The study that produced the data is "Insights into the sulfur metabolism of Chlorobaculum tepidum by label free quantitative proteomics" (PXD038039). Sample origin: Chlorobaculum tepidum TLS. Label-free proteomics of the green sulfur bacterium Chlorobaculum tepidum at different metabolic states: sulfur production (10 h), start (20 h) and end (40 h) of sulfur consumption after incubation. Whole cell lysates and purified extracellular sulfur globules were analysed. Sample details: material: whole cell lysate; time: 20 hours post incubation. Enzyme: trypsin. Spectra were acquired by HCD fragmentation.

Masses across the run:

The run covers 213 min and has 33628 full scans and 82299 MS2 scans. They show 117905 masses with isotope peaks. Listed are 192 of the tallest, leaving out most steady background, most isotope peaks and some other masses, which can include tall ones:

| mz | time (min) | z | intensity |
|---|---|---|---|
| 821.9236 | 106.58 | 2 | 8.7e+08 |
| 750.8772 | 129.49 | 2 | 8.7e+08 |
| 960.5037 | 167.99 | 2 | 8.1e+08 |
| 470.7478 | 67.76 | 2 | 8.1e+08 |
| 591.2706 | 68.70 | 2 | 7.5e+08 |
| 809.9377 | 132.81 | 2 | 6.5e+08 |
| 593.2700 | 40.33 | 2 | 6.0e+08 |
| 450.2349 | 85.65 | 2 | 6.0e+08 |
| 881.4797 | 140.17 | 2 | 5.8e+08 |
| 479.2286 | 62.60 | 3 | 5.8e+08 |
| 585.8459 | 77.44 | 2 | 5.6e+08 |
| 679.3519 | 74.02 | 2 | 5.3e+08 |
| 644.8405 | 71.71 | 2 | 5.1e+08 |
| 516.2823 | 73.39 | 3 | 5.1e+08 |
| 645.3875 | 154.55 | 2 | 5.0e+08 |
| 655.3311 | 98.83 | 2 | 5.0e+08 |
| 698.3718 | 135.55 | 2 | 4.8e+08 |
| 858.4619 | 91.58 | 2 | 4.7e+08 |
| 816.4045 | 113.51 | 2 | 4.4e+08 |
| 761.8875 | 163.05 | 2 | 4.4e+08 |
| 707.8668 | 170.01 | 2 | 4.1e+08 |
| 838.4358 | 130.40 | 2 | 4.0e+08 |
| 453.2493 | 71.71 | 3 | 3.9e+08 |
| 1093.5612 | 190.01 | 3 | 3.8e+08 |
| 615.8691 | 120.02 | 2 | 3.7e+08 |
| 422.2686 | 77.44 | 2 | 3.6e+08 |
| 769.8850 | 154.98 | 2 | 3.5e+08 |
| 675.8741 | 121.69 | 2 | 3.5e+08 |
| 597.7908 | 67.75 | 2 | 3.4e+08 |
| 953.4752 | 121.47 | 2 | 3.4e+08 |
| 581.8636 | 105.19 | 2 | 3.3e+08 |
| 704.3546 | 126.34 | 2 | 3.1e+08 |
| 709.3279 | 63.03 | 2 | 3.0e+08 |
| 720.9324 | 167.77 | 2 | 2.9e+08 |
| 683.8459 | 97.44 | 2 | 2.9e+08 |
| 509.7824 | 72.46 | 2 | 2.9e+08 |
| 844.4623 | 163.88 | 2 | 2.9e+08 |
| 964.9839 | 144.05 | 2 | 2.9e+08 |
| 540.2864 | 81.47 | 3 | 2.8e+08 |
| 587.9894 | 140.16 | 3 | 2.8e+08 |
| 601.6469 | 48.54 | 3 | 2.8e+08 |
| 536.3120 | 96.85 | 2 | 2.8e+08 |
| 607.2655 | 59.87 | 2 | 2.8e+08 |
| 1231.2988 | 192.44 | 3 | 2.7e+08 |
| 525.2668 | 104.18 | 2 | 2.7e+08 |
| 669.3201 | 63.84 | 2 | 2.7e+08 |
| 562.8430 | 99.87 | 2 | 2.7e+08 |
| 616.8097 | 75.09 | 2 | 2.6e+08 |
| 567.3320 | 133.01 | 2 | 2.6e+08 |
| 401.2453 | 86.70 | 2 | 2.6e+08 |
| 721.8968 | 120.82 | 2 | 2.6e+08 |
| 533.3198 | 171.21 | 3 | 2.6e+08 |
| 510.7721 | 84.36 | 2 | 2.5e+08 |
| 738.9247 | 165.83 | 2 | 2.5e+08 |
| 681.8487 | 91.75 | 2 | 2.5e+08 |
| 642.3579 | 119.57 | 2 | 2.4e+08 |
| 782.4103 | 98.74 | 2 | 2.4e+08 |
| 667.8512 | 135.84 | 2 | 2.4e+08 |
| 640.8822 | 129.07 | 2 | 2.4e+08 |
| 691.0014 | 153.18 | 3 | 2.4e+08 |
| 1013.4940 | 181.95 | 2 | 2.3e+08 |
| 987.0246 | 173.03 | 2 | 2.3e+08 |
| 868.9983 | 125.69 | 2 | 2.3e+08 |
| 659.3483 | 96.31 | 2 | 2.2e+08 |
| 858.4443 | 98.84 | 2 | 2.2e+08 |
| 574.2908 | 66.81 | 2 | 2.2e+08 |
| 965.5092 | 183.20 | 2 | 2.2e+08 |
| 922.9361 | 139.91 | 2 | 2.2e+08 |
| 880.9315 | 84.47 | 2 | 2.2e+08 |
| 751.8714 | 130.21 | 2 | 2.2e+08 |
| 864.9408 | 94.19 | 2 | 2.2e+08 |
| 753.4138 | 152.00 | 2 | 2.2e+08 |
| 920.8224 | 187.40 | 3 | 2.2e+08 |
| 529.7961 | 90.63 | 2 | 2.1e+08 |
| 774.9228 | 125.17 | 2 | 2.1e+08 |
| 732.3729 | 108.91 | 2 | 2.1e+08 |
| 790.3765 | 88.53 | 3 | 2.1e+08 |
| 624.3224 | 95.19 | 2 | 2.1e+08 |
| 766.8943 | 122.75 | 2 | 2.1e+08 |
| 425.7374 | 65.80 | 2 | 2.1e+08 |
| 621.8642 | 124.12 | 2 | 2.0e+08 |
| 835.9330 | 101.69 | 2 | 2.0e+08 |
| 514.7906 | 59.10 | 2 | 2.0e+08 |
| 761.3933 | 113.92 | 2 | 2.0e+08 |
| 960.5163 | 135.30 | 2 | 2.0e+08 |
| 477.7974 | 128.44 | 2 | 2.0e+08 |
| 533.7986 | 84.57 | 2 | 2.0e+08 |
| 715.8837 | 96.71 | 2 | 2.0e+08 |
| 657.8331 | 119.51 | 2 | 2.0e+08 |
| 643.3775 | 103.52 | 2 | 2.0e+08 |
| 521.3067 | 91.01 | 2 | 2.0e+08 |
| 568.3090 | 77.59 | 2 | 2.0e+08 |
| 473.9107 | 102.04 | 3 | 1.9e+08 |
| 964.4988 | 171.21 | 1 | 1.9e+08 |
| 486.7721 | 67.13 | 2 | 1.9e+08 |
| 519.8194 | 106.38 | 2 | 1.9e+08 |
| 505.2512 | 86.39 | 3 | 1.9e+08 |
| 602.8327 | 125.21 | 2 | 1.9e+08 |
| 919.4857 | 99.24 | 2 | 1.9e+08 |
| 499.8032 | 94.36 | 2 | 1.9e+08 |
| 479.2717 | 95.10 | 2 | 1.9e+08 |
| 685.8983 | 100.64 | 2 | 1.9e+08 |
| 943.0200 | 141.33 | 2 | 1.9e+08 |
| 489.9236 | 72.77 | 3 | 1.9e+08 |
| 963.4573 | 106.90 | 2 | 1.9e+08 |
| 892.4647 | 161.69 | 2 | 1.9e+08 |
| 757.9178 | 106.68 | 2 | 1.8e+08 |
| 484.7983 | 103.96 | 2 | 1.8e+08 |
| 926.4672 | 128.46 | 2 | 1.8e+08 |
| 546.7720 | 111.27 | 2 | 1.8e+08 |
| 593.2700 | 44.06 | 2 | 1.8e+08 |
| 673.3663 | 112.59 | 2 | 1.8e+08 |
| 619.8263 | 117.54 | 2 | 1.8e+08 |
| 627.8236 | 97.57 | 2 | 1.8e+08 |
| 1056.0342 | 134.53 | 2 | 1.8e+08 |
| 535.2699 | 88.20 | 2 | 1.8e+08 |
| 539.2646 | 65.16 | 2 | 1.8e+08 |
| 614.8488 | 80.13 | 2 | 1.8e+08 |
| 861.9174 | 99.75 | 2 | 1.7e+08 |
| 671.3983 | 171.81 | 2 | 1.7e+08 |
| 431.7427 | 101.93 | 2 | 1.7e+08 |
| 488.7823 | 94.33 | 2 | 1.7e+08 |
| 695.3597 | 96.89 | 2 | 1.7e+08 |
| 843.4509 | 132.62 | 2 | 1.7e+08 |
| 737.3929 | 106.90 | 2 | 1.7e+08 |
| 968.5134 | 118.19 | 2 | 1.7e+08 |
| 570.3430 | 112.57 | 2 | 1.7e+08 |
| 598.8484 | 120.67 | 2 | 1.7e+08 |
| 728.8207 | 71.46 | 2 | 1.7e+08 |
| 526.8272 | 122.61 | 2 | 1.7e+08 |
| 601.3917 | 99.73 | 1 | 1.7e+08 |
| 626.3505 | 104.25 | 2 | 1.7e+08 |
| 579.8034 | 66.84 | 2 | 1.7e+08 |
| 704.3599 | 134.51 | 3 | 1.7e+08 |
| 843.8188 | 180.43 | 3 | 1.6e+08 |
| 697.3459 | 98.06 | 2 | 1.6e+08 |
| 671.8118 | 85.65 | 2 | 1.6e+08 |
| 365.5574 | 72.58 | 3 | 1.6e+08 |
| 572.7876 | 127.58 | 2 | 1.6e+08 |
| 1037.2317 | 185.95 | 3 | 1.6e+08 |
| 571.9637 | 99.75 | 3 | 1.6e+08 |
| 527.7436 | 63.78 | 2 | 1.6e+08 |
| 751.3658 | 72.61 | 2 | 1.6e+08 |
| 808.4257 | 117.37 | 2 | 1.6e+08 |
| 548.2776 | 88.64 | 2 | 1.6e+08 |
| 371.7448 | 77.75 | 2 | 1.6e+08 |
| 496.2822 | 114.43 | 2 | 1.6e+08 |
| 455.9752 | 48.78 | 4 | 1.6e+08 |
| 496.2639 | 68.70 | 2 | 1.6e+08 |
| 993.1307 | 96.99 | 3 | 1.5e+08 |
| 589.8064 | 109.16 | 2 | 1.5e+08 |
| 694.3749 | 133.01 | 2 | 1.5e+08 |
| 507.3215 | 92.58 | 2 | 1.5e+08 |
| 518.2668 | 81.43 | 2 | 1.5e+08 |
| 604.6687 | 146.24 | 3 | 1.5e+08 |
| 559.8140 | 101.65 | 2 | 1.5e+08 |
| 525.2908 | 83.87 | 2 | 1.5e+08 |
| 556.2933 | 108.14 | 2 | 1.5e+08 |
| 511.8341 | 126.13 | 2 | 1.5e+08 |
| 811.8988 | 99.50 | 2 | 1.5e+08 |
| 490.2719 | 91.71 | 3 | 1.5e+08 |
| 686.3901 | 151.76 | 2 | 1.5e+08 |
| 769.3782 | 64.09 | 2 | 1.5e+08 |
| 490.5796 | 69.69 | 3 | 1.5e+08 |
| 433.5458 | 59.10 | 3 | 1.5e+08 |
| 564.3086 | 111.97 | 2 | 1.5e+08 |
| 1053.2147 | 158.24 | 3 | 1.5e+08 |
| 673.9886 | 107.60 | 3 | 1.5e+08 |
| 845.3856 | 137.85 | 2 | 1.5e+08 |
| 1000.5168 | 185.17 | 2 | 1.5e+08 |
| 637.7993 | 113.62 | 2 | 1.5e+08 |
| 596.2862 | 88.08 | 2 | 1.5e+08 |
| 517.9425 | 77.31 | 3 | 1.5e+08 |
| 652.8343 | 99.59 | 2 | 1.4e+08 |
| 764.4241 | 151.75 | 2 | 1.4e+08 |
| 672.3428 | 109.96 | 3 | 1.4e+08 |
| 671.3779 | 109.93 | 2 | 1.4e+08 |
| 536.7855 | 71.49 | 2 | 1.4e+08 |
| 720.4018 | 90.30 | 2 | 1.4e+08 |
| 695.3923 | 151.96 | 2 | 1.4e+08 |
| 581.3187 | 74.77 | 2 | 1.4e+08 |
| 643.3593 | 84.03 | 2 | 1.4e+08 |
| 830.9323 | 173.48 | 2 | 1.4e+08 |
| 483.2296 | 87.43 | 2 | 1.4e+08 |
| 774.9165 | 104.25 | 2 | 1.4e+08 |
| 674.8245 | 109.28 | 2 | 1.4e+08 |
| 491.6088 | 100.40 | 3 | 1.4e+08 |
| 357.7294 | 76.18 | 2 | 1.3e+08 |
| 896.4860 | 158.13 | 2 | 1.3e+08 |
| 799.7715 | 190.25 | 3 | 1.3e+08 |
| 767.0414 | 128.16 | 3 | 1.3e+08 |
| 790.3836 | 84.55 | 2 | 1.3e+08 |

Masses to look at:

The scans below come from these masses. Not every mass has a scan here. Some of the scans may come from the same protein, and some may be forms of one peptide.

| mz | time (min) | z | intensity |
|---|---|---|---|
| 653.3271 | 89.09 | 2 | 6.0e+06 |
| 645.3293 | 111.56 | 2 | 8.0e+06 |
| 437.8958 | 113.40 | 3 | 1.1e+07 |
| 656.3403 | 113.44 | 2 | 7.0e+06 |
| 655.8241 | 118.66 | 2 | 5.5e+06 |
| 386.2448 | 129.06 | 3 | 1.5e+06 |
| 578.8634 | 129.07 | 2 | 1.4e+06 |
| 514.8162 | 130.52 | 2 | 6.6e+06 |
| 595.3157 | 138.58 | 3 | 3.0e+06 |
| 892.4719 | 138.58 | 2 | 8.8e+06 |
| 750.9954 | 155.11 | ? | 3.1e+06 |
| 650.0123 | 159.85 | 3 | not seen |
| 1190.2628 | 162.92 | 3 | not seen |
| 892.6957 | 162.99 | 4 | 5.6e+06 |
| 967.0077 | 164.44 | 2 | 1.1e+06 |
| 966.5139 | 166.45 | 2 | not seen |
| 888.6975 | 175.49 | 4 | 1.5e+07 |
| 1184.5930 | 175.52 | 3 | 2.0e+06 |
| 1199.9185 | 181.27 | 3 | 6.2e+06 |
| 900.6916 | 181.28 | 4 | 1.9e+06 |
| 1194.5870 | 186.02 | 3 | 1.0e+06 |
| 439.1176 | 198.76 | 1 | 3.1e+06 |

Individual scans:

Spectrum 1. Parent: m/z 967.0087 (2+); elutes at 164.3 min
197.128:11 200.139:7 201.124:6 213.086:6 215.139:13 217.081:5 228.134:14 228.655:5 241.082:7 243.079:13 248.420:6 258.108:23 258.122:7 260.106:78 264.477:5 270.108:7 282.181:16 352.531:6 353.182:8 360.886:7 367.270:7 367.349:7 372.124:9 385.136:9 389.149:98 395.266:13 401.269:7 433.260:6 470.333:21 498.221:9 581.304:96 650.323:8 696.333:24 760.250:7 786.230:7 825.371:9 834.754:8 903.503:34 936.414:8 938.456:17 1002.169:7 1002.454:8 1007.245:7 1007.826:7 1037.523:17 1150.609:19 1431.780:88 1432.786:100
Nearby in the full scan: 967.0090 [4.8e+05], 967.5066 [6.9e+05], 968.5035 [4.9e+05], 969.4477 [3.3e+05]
Peak annotations: y5+ = 581.304 | y6+ +N[+0.9840] = 696.333 | y7+ +E = 825.371 | y8+ +L = 938.456 | y9+ +V = 1037.523 | y10+ +L = 1150.609 | y13+ +PAI = 1431.780 | b2+ +MQ = 260.106 | b3+ +E = 389.149 | b2-NH3+ = 243.079 | b3-NH3+ = 372.124 | QE internal = 258.108 | IPA internal = 282.181 | IPAI internal = 395.266 | y13+ iso1 = 1432.786
Match: MQEIPAILVLEN[+0.9840]GSVYR
Chance of being right: 99%
Other possibilities: none in contention
Source protein: Carbamoyl phosphate synthase small chain (carA, Q8KGA2)

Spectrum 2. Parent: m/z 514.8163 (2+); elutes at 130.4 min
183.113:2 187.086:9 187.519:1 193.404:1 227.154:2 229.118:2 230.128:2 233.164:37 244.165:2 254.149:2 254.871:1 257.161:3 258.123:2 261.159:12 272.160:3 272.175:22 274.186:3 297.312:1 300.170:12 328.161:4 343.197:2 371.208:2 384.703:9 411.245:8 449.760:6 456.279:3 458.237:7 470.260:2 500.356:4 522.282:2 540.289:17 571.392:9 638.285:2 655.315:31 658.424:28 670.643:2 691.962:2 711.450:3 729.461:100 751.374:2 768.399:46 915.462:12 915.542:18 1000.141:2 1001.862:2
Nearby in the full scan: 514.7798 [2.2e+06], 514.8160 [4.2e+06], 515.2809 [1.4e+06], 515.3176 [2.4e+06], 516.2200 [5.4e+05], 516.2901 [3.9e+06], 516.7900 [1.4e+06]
Peak annotations: y2+ +VR = 274.186 | y4+ +LI = 500.356 | y5+ +A = 571.392 | y6+ +S = 658.424 | y7+ +A = 729.461 | y8+ +W = 915.542 | b2+ +IW = 300.170 | b3+ +A = 371.208 | b4+ +S = 458.237 | y2-NH3+ = 257.161 | y7-H2O+ = 711.450 | y8-NH3++ = 449.760 | a2+ = 272.175 | WA-CO internal = 230.128 | SAL-H2O internal = 254.149 | WA internal = 258.123 | SAL internal = 272.160 | ASAL internal = 343.197
Match: IWASALIVR
Chance of being right: 99%
Other possibilities: none in contention
Source protein: Carbamoyl phosphate synthase small chain (carA, Q8KGA2)

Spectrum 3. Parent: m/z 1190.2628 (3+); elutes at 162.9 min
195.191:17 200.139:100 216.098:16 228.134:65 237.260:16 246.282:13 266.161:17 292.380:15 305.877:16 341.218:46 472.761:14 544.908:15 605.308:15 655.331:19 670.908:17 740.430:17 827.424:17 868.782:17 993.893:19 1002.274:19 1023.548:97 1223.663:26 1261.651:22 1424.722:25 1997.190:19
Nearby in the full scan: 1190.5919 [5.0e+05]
Peak annotations: y6+ = 740.430 | y9+ +PGE = 1023.548 | y11+ +SL = 1223.663 | b2+ +NL = 228.134 | b3+ +L = 341.218 | y2-H2O+ = 266.161 | a2+ = 200.139 | NT internal = 216.098
Match: NLLSNTIEITSQNHGFAVEM[+15.9949]ESLPGELELTHK picked at isotope +1
Chance of being right: 55%
Other possibilities: none in contention
Source protein: Carbamoyl phosphate synthase small chain (carA, Q8KGA2), if the peptide is right

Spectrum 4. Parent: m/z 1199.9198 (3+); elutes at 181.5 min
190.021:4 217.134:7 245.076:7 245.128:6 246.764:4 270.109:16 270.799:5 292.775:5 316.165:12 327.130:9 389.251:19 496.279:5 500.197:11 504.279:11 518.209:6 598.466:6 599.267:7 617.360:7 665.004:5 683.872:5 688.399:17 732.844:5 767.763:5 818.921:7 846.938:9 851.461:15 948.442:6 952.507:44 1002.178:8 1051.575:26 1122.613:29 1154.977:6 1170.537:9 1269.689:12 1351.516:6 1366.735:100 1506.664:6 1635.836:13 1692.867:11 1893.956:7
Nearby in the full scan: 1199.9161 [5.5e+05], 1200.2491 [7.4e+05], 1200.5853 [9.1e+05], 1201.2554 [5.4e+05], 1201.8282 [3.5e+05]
Peak annotations: y3+ +TIR = 389.251 | y4+ +D = 504.279 | y5+ +I = 617.360 | y6+ +A = 688.399 | y7+ +Y = 851.461 | y8+ +T = 952.507 | y9+ +V = 1051.575 | y10+ +A = 1122.613 | y11+ +F = 1269.689 | y12+ +P = 1366.735 | y12++ = 683.872 | y15+ +PGD = 1635.836 | y16+ +G = 1692.867 | y16++ = 846.938 | y18+ +SN = 1893.956 | b5+ = 518.209 | b9+ = 948.442 | b5-H2O+ = 500.197 | b6-H2O+ = 599.267 | PF-CO internal = 217.134 | DE internal = 245.076 | PF internal = 245.128 | PDG internal = 270.109 | PFA internal = 316.165 | NPD internal = 327.130
Match: TTADEVLAM[+15.9949]NPDGIFLSNGPGDPFAVTYAIDTIR
Chance of being right: 90%
Other possibilities: none in contention
Source protein: Carbamoyl phosphate synthase small chain (carA, Q8KGA2)

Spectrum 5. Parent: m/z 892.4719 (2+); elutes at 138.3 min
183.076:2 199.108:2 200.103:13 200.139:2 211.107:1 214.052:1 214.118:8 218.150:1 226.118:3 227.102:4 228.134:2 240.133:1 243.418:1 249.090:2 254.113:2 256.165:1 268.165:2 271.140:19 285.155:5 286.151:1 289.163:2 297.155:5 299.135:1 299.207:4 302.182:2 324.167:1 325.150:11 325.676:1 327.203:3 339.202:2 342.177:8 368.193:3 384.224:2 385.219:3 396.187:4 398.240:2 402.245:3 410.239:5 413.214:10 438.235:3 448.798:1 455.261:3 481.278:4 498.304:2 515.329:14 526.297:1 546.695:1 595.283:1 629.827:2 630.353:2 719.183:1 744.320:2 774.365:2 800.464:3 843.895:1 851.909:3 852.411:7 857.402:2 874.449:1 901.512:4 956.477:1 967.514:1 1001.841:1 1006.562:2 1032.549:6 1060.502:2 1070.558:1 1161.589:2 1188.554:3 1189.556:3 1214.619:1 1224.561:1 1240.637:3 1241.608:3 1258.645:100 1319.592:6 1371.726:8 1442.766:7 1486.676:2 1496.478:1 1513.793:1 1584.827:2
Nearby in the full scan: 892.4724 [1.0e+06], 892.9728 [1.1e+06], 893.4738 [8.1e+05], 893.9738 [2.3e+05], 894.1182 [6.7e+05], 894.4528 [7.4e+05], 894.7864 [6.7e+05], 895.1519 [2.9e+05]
Peak annotations: y3+ +VQR = 402.245 | y4+ +L = 515.329 | y5+ +D = 630.353 | y7+ +GL = 800.464 | y8+ +T = 901.512 | y9+ +M = 1032.549 | y10+ +E = 1161.589 | y11+ +P = 1258.645 | y11++ = 629.827 | y12+ +I = 1371.726 | y13+ +A = 1442.766 | y14+ +A = 1513.793 | y15+ +A = 1584.827 | b2+ +AQ = 200.103 | b3+ +A = 271.140 | b4+ +A = 342.177 | b5+ +A = 413.214 | b6+ +I = 526.297 | y2-NH3+ = 286.151 | y3-NH3+ = 385.219 | y4-NH3+ = 498.304 | y11-H2O+ = 1240.637 | y11-NH3+ = 1241.608 | b2-NH3+ = 183.076 | b3-NH3+ = 254.113 | b4-H2O+ = 324.167 | b4-NH3+ = 325.150 | b5-NH3+ = 396.187 | PE-CO internal = 199.108 | VQ-CO internal = 200.139 | AAA internal = 214.118 | PE internal = 227.102 | VQ internal = 228.134 | AAI internal = 256.165 | AAAI internal = 327.203
Match: AQAAAIPEMTGLDLVQR
Chance of being right: 99%
Other possibilities: none in contention
Source protein: Carbamoyl phosphate synthase small chain (carA, Q8KGA2)

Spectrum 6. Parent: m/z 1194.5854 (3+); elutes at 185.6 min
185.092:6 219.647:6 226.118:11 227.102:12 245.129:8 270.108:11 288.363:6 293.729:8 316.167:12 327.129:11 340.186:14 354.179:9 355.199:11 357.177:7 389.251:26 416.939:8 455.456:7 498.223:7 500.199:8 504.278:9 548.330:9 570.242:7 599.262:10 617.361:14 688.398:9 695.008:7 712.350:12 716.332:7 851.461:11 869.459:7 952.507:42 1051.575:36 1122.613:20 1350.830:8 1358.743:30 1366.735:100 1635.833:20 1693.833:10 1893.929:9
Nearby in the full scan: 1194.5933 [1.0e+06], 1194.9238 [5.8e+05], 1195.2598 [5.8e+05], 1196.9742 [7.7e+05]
Relative to scan 4, the neutral mass is about 16.00 Da lighter. The peaks in common include scan 4's y6+, y7+, y8+, y9+, y10+, y12+, y15+ and y18+.
Peak annotations: y3+ +TIR = 389.251 | y4+ +D = 504.278 | y5+ +I = 617.361 | y6+ +A = 688.398 | y7+ +Y = 851.461 | y8+ +T = 952.507 | y9+ +V = 1051.575 | y10+ +A = 1122.613 | y12+ +PF = 1366.735 | y15+ +PGD = 1635.833 | y18+ +SNG = 1893.929 | b2-H2O+ = 185.092 | b5-H2O+ = 500.199 | b6-H2O+ = 599.262 | b7-H2O+ = 712.350 | PF internal = 245.129 | PDG internal = 270.108 | LAM internal = 316.167 | NPD internal = 327.129
Match: TTADEVLAMNPDGIFLSNGPGDPFAVTYAIDTIR
Chance of being right: 90%
Other possibilities: none in contention
Source protein: Carbamoyl phosphate synthase small chain (carA, Q8KGA2)

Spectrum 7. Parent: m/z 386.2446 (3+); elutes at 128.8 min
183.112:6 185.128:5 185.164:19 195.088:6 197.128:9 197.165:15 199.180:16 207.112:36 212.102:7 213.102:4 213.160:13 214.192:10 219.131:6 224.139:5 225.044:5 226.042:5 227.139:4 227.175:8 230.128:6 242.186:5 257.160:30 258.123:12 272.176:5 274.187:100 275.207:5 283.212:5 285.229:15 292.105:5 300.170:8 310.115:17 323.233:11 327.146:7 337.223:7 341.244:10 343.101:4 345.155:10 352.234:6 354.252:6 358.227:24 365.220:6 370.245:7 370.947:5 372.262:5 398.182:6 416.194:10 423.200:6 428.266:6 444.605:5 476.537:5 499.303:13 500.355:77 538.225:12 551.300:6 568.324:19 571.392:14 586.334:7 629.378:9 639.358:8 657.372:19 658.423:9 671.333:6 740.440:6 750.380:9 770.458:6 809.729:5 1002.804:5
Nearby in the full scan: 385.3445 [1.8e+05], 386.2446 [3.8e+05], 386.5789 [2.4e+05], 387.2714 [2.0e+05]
Relative to scan 2, the neutral mass is about 128.09 Da heavier. Shared peaks include that scan's y2+, y4+, y5+ and y6+. Moved by the same mass: scan 2's b2+ to 428.266 (b3+ here), b3+ to 499.303 (b4+ here), b4+ to 586.334 (b5+ here).
Peak annotations: y2+ +VR = 274.187 | y4+ +LI = 500.355 | y5+ +A = 571.392 | y6+ +S = 658.423 | b2+ +KI = 242.186 | b3+ +W = 428.266 | b4+ +A = 499.303 | b5+ +S = 586.334 | b6+ +A = 657.372 | b7+ +L = 770.458 | y2-NH3+ = 257.160 | y3-NH3+ = 370.245 | b5-H2O+ = 568.324 | b6-H2O+ = 639.358 | a2+ = 214.192 | a6+ = 629.378 | AL internal = 185.128 | IV-CO internal = 185.164 | LI-CO internal = 199.180 | IV internal = 213.160 | LI internal = 227.175 | WA-CO internal = 230.128 | WA internal = 258.123 | IW-CO internal = 272.176 | IW internal = 300.170 | WAS-H2O internal = 327.146 | WAS internal = 345.155 | WASA internal = 416.194
Match: KIWASALIVR
Chance of being right: 99%
Other possibilities: none in contention
Source protein: Carbamoyl phosphate synthase small chain (carA, Q8KGA2)

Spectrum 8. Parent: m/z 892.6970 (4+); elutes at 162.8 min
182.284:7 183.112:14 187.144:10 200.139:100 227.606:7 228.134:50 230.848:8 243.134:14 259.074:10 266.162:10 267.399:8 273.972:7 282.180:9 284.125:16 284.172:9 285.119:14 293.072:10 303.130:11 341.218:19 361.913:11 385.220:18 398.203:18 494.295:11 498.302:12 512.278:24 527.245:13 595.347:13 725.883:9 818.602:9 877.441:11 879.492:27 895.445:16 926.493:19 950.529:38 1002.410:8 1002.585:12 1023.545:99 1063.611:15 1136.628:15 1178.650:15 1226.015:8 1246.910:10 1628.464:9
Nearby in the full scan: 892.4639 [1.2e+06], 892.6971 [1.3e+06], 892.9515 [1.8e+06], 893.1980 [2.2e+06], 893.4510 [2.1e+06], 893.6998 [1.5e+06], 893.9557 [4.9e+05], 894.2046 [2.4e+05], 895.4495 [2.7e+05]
Peak annotations: y2+ +HK = 284.172 | y3+ +T = 385.220 | y4+ +L = 498.302 | y8+ = 926.493 | y9+ +P = 1023.545 | y9++ = 512.278 | y10+ +L = 1136.628 | b2+ +NL = 228.134 | b3+ +L = 341.218 | y2-H2O+ = 266.162 | a2+ = 200.139 | IE internal = 243.134 | PGE internal = 284.125 | SNT-H2O internal = 285.119 | SNT internal = 303.130
Match: NLLSNTIEITSQNHGFAVEM[+15.9949]ESLPGELELTHK
Chance of being right: 90%
Other possibilities: none in contention
Source protein: Carbamoyl phosphate synthase small chain (carA, Q8KGA2)
Likely interfering peptide: VSFDSANLAGNITSFIK/2 at m/z 892.46, with y4+ = 494.295 | y5+ = 595.347 | y8+ = 879.492 | y9+ = 950.529 | y10+ = 1063.611

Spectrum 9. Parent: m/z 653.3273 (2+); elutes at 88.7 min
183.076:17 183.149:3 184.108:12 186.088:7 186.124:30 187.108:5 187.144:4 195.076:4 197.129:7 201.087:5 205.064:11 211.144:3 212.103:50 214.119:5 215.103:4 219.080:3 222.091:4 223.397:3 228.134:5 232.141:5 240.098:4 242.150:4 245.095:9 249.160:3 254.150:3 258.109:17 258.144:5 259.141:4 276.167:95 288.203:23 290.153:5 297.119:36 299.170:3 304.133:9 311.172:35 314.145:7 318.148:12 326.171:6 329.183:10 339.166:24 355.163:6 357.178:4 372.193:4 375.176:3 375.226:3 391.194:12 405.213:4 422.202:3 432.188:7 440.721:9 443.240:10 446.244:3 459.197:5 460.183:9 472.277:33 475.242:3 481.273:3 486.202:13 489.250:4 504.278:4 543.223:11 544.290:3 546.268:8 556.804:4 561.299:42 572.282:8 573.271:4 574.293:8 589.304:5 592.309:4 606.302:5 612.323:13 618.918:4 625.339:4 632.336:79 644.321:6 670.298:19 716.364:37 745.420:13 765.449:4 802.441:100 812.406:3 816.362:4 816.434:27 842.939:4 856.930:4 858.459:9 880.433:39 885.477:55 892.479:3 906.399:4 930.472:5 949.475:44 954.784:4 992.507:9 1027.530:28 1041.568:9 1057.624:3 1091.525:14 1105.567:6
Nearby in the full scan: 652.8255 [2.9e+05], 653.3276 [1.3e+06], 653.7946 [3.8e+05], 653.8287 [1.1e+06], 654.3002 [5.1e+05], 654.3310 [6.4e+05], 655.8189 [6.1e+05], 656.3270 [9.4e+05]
Peak annotations: y2+ +TR = 276.167 | y3+ +D = 391.194 | y4+ +I = 504.278 | y5+ +G = 561.299 | y6+ +A = 632.336 | y7+ +L = 745.420 | y8+ +G = 802.441 | y9+ +M[+15.9949] = 949.475 | y9++ = 475.242 | y11+ +GV = 1105.567 | b2+ +EA = 201.087 | b3+ +G = 258.109 | b4+ +V = 357.178 | y2-NH3+ = 259.141 | y9-CH4SO+ = 885.477 | y9-CH4SO++ = 443.240 | y11-CH4SO+ = 1041.568 | b2-H2O+ = 183.076 | b3-H2O+ = 240.098 | b4-H2O+ = 339.166 | b5-H2O+ = 486.202 | b6-H2O+ = 543.223 | a4+ = 329.183 | parent-H2O++ = 644.321 | AGV internal = 228.134 | GLA internal = 242.150 | GLAG internal = 299.170 | GVM[+15.9949] internal = 304.133 | M[+15.9949]GL internal = 318.148
Match: EAGVM[+15.9949]GLAGIDTR
Chance of being right: 99%
Other possibilities: none in contention
Source protein: Carbamoyl phosphate synthase small chain (carA, Q8KGA2)
Likely interfering peptide: NVPNPIYM[+15.9949]QGR/2 at m/z 652.83, with b2+ = 214.119 | y2+ = 232.141 | b3+ = 311.172 | y5+ = 670.298 | y7+ = 880.433 | y9+ = 1091.525

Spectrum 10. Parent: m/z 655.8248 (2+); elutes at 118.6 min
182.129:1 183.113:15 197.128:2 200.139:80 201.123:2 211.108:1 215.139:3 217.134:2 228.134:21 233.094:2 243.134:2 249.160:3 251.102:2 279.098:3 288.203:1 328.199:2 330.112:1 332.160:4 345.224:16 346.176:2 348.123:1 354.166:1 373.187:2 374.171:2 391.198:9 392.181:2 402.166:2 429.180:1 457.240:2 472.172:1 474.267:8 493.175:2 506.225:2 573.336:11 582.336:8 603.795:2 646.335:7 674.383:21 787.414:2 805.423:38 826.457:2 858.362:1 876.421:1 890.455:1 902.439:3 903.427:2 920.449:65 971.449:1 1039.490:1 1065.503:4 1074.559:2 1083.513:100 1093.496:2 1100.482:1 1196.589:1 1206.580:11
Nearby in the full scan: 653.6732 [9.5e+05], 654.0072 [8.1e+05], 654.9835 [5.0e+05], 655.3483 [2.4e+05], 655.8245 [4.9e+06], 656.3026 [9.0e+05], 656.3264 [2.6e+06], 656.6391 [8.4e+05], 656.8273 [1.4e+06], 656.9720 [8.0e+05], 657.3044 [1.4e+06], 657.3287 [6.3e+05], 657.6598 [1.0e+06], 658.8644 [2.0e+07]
Peak annotations: y2+ +IR = 288.203 | y3+ +G = 345.224 | y4+ +E = 474.267 | y5+ +V = 573.336 | y6+ +T = 674.383 | y7+ +M = 805.423 | y8+ +D = 920.449 | y9+ +Y = 1083.513 | y10+ +L = 1196.589 | b2+ +NL = 228.134 | b3+ +Y = 391.198 | b4+ +D = 506.225 | y3-NH3+ = 328.199 | y4-NH3+ = 457.240 | y7-H2O+ = 787.414 | y8-H2O+ = 902.439 | y8-NH3+ = 903.427 | y9-H2O+ = 1065.503 | b2-NH3+ = 211.108 | b3-H2O+ = 373.187 | b3-NH3+ = 374.171 | a2+ = 200.139 | TV-H2O internal = 183.113 | TV internal = 201.123 | MT internal = 233.094 | YD-CO internal = 251.102 | YD internal = 279.098 | DMT-H2O internal = 330.112 | DMT internal = 348.123 | LYD internal = 392.181
Match: NLYDMTVEGIR
Chance of being right: 99%
Other possibilities: none in contention
Source protein: Carbamoyl phosphate synthase small chain (carA, Q8KGA2)

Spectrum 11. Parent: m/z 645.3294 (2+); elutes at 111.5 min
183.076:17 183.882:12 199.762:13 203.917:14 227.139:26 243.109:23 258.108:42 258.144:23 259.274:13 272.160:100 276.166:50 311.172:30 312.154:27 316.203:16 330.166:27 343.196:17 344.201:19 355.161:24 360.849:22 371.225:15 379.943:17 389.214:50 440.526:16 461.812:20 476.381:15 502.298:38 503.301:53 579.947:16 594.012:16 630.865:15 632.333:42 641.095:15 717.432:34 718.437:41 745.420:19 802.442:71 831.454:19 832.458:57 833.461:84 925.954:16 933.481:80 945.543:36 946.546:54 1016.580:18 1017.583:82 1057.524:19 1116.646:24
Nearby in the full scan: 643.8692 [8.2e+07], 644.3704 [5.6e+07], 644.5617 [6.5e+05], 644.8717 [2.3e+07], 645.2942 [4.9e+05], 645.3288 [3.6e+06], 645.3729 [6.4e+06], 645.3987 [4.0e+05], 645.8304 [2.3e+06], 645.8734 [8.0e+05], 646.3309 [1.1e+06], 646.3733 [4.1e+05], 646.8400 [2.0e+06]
Compared with scan 9, the neutral mass is about 16.00 Da lighter. The peaks in common include that scan's b3+, y2+, y6+, y7+ and y8+. Shifted by that mass: that scan's y9+ to 933.481.
Peak annotations: y2+ +TR = 276.166 | y6+ = 632.333 | y7+ +L = 745.420 | y8+ +G = 802.442 | y9+ +M = 933.481 | b3+ +EAG = 258.108 | b2-H2O+ = 183.076 | IDT-H2O internal = 312.154 | IDT internal = 330.166
Match: EAGVMGLAGIDTR
Chance of being right: 99%
Other possibilities: none in contention
Source protein: Carbamoyl phosphate synthase small chain (carA, Q8KGA2)

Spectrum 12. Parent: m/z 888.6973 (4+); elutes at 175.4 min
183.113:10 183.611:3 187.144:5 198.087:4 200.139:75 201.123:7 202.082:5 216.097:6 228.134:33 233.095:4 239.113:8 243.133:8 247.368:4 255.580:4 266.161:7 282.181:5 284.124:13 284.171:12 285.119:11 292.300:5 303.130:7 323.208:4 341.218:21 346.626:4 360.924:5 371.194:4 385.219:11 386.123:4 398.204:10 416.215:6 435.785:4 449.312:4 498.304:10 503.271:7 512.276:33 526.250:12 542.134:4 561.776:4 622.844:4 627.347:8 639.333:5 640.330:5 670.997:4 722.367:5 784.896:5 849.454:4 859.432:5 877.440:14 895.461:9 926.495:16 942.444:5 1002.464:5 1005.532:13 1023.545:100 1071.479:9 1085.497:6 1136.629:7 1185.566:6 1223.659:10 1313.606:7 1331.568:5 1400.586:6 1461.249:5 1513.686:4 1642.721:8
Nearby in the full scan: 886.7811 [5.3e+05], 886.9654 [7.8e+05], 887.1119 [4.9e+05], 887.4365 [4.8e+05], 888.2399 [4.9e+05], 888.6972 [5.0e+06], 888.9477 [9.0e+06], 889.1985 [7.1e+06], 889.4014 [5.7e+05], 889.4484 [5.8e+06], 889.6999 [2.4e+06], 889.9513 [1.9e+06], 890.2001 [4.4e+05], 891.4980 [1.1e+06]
Relative to scan 8, the neutral mass is about 16.00 Da lighter. The peaks in common include that scan's b3+, y2+, y3+, y4+, y8+, y9+, y9++ and y10+.
Peak annotations: y2+ +HK = 284.171 | y3+ +T = 385.219 | y4+ +L = 498.304 | y5+ +E = 627.347 | y8+ +GEL = 926.495 | y9+ +P = 1023.545 | y9++ = 512.276 | y10+ +L = 1136.629 | y11+ +S = 1223.659 | b2+ +NL = 228.134 | b3+ +L = 341.218 | y2-H2O+ = 266.161 | y9-H2O+ = 1005.532 | y9-H2O++ = 503.271 | b3-H2O+ = 323.208 | a2+ = 200.139 | LS-H2O internal = 183.113 | NT-H2O internal = 198.087 | LS internal = 201.123 | SN internal = 202.082 | NT internal = 216.097 | TH internal = 239.113 | IE internal = 243.133 | PGE internal = 284.124 | SNT-H2O internal = 285.119 | SNT internal = 303.130 | LSNT internal = 416.215 | PGELE internal = 526.250 | PGELEL internal = 639.333
Match: NLLSNTIEITSQNHGFAVEMESLPGELELTHK
Chance of being right: 90%
Other possibilities: none in contention
Source protein: Carbamoyl phosphate synthase small chain (carA, Q8KGA2)

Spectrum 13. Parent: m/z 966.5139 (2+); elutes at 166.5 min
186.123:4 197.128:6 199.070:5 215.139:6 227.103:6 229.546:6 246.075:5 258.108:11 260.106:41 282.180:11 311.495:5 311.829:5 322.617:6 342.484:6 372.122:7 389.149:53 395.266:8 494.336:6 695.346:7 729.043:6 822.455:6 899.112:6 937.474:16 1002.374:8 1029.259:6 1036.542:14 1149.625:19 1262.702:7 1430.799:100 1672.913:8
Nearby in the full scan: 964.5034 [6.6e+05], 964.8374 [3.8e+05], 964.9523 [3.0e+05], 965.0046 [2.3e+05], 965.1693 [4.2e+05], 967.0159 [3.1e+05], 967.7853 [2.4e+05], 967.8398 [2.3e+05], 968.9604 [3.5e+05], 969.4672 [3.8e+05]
Against scan 1, this peptide measures about 0.99 Da lighter. Shared peaks include scan 1's b2+ and b3+. Shifted by that mass: that scan's y6+ to 695.346, y8+ to 937.474, y9+ to 1036.542, y10+ to 1149.625, y13+ to 1430.799.
Peak annotations: y6+ = 695.346 | y8+ +LE = 937.474 | y9+ +V = 1036.542 | y10+ +L = 1149.625 | y11+ +I = 1262.702 | y13+ +PA = 1430.799 | y15+ +EI = 1672.913 | b2+ +MQ = 260.106 | b3+ +E = 389.149 | b3-NH3+ = 372.122 | QE internal = 258.108 | IPA internal = 282.180 | IPAI internal = 395.266 | PAILV internal = 494.336
Match: MQEIPAILVLENGSVYR
Chance of being right: 99%
Other possibilities: none in contention
Source protein: Carbamoyl phosphate synthase small chain (carA, Q8KGA2)

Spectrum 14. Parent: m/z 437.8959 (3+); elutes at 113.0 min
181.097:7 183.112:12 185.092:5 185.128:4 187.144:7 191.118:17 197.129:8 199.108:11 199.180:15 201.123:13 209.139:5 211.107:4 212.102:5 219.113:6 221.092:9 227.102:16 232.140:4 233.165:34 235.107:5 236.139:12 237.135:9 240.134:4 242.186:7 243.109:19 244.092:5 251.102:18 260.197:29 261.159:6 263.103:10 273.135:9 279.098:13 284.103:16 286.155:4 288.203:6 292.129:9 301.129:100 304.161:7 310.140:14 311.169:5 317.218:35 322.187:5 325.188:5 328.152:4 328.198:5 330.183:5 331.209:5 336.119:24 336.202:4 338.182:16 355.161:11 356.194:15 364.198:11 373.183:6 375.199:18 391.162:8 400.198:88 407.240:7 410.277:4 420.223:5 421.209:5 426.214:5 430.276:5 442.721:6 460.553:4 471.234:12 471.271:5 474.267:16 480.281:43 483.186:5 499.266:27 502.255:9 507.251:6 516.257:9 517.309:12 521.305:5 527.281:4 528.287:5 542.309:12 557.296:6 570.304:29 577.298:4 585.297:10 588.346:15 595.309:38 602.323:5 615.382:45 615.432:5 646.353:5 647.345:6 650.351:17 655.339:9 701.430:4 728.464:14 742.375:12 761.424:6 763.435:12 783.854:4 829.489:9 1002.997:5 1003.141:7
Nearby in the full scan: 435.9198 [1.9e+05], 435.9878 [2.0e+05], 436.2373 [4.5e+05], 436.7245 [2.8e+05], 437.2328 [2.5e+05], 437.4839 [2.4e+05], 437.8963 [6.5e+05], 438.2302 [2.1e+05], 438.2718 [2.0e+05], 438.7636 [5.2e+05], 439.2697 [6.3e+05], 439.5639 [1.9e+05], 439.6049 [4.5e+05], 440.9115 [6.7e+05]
Peak annotations: y2+ +IK = 260.197 | y3+ +G = 317.218 | y4+ +Y = 480.281 | y5+ +D = 595.309 | y6+ +F = 742.375 | b2+ +YH = 301.129 | b3+ +V = 400.198 | b4+ +V = 499.266 | b5+ +A = 570.304 | y2-H2O+ = 242.186 | y5-H2O+ = 577.298 | a2+ = 273.135 | a4+ = 471.271 | a5+ = 542.309 | DYG internal = 336.119 | HVV internal = 336.202 | HVVA internal = 407.240 | FDYG internal = 483.186
Match: YHVVAFDYGIK
Chance of being right: 99%
Other possibilities: none in contention
Source protein: Carbamoyl phosphate synthase small chain (carA, Q8KGA2)

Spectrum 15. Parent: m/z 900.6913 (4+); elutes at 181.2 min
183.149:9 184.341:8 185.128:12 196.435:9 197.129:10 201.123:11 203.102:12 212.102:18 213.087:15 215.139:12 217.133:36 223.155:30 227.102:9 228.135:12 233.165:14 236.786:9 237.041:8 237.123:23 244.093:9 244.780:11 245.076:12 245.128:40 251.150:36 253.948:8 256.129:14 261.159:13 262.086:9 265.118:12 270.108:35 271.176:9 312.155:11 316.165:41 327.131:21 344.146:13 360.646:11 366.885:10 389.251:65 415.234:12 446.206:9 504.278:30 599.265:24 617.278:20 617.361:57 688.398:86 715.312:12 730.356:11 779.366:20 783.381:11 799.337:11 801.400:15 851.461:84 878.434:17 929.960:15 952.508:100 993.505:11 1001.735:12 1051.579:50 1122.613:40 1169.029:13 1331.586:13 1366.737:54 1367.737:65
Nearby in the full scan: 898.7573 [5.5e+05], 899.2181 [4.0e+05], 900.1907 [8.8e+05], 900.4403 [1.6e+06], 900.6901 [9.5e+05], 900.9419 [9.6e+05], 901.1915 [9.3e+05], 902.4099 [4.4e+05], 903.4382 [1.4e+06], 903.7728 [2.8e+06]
Peak annotations: y3+ +TIR = 389.251 | y4+ +D = 504.278 | y5+ +I = 617.361 | y6+ +A = 688.398 | y7+ +Y = 851.461 | y8+ +T = 952.508 | y9+ +V = 1051.579 | y10+ +A = 1122.613 | y12+ +PF = 1366.737 | b2+ +TT = 203.102 | b6+ = 617.278 | b7+ +L = 730.356 | b8+ +A = 801.400 | b13+ = 1331.586 | y2-NH3+ = 271.176 | b3-H2O+ = 256.129 | b6-H2O+ = 599.265 | b8-H2O+ = 783.381 | LA internal = 185.128 | TI-H2O internal = 197.129 | LS internal = 201.123 | NP internal = 212.102 | PD internal = 213.087 | TI internal = 215.139 | PF-CO internal = 217.133 | IF-CO internal = 233.165 | TY-CO internal = 237.123 | DE internal = 245.076 | PF internal = 245.128 | IF internal = 261.159 | M[+15.9949]N internal = 262.086 | TY internal = 265.118 | PDG internal = 270.108 | PFA internal = 316.165 | NPD internal = 327.131 | DEV internal = 344.146 | PFAV internal = 415.234 | LAM[+15.9949]N internal = 446.206 | y12+ iso1 = 1367.737
Match: TTADEVLAM[+15.9949]NPDGIFLSNGPGDPFAVTYAIDTIR picked at isotope +2
Chance of being right: 60%
Other possibilities: TTADEVLAM[+15.9949]NPDGIFLSN[+0.9840]GPGDPFAVTYAIDTIR picked at isotope +1 [20%]
Deamidation and a 13C precursor both add about 1 Da.
Source protein: Carbamoyl phosphate synthase small chain (carA, Q8KGA2), if the peptide is right

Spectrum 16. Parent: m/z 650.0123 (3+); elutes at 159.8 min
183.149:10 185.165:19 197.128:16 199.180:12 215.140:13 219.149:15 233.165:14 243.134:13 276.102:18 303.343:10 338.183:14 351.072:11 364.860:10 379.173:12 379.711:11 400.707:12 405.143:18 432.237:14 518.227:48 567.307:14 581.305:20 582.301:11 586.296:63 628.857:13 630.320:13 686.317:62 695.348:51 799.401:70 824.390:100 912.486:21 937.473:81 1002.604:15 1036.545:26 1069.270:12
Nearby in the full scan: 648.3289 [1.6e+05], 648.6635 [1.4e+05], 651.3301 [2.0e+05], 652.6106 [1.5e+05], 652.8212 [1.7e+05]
Compared with scan 13, this peptide measures about 16.00 Da heavier. The peaks in common include scan 13's y6+, y8+ and y9+. Moved by the same mass: that scan's b2+ to 276.102, b3+ to 405.143.
Peak annotations: y2+ +YR = 338.183 | y5+ +GSV = 581.305 | y6+ +N = 695.348 | y7+ +E = 824.390 | y8+ +L = 937.473 | y9+ +V = 1036.545 | b2+ +M[+15.9949]Q = 276.102 | b3+ +E = 405.143 | b4+ +I = 518.227 | b6+ +PA = 686.317 | b7+ +I = 799.401 | b8+ +L = 912.486 | EI-CO internal = 215.140 | EI internal = 243.134
Match: M[+15.9949]QEIPAILVLENGSVYR
Chance of being right: 99%
Other possibilities: none in contention
Source protein: Carbamoyl phosphate synthase small chain (carA, Q8KGA2)

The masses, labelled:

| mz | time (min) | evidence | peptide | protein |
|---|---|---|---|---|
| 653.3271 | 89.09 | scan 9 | EAGVM[+15.9949]GLAGIDTR | carA |
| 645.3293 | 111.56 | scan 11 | EAGVMGLAGIDTR | carA |
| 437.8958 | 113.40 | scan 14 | YHVVAFDYGIK | carA |
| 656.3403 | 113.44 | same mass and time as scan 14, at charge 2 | YHVVAFDYGIK | carA |
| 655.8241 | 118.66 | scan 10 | NLYDMTVEGIR | carA |
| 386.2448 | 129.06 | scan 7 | KIWASALIVR | carA |
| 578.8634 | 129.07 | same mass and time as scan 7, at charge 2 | KIWASALIVR | carA |
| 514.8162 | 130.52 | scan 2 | IWASALIVR | carA |
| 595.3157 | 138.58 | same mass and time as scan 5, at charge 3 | AQAAAIPEMTGLDLVQR | carA |
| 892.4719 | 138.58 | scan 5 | AQAAAIPEMTGLDLVQR | carA |
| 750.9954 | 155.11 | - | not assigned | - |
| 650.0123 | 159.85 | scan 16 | M[+15.9949]QEIPAILVLENGSVYR | carA |
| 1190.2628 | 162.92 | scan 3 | NLLSNTIEITSQNHGFAVEM[+15.9949]ESLPGELELTHK picked at isotope +1 (uncertain) | carA, if the peptide is right |
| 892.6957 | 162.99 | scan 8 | NLLSNTIEITSQNHGFAVEM[+15.9949]ESLPGELELTHK | carA |
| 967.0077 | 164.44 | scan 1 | MQEIPAILVLEN[+0.9840]GSVYR | carA |
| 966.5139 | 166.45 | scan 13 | MQEIPAILVLENGSVYR | carA |
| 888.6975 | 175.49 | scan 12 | NLLSNTIEITSQNHGFAVEMESLPGELELTHK | carA |
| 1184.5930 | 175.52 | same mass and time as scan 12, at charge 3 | NLLSNTIEITSQNHGFAVEMESLPGELELTHK | carA |
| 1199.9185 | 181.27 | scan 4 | TTADEVLAM[+15.9949]NPDGIFLSNGPGDPFAVTYAIDTIR | carA |
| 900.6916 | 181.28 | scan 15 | TTADEVLAM[+15.9949]NPDGIFLSNGPGDPFAVTYAIDTIR picked at isotope +2 (uncertain) | carA, if the peptide is right |
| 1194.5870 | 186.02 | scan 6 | TTADEVLAMNPDGIFLSNGPGDPFAVTYAIDTIR | carA |
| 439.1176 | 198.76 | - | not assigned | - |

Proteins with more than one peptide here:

- Scans 1, 2, 4, 5, 6, 7, 8, 9, 10, 11, 12, 13, 14 and 16: 9 peptides of Carbamoyl phosphate synthase small chain (carA, Q8KGA2). These scans cover residues 1-17, 75-84, 105-117, 145-161, 177-187, 208-241 and 286-328 of its 366 residues. Scans 3 and 15 may belong here too.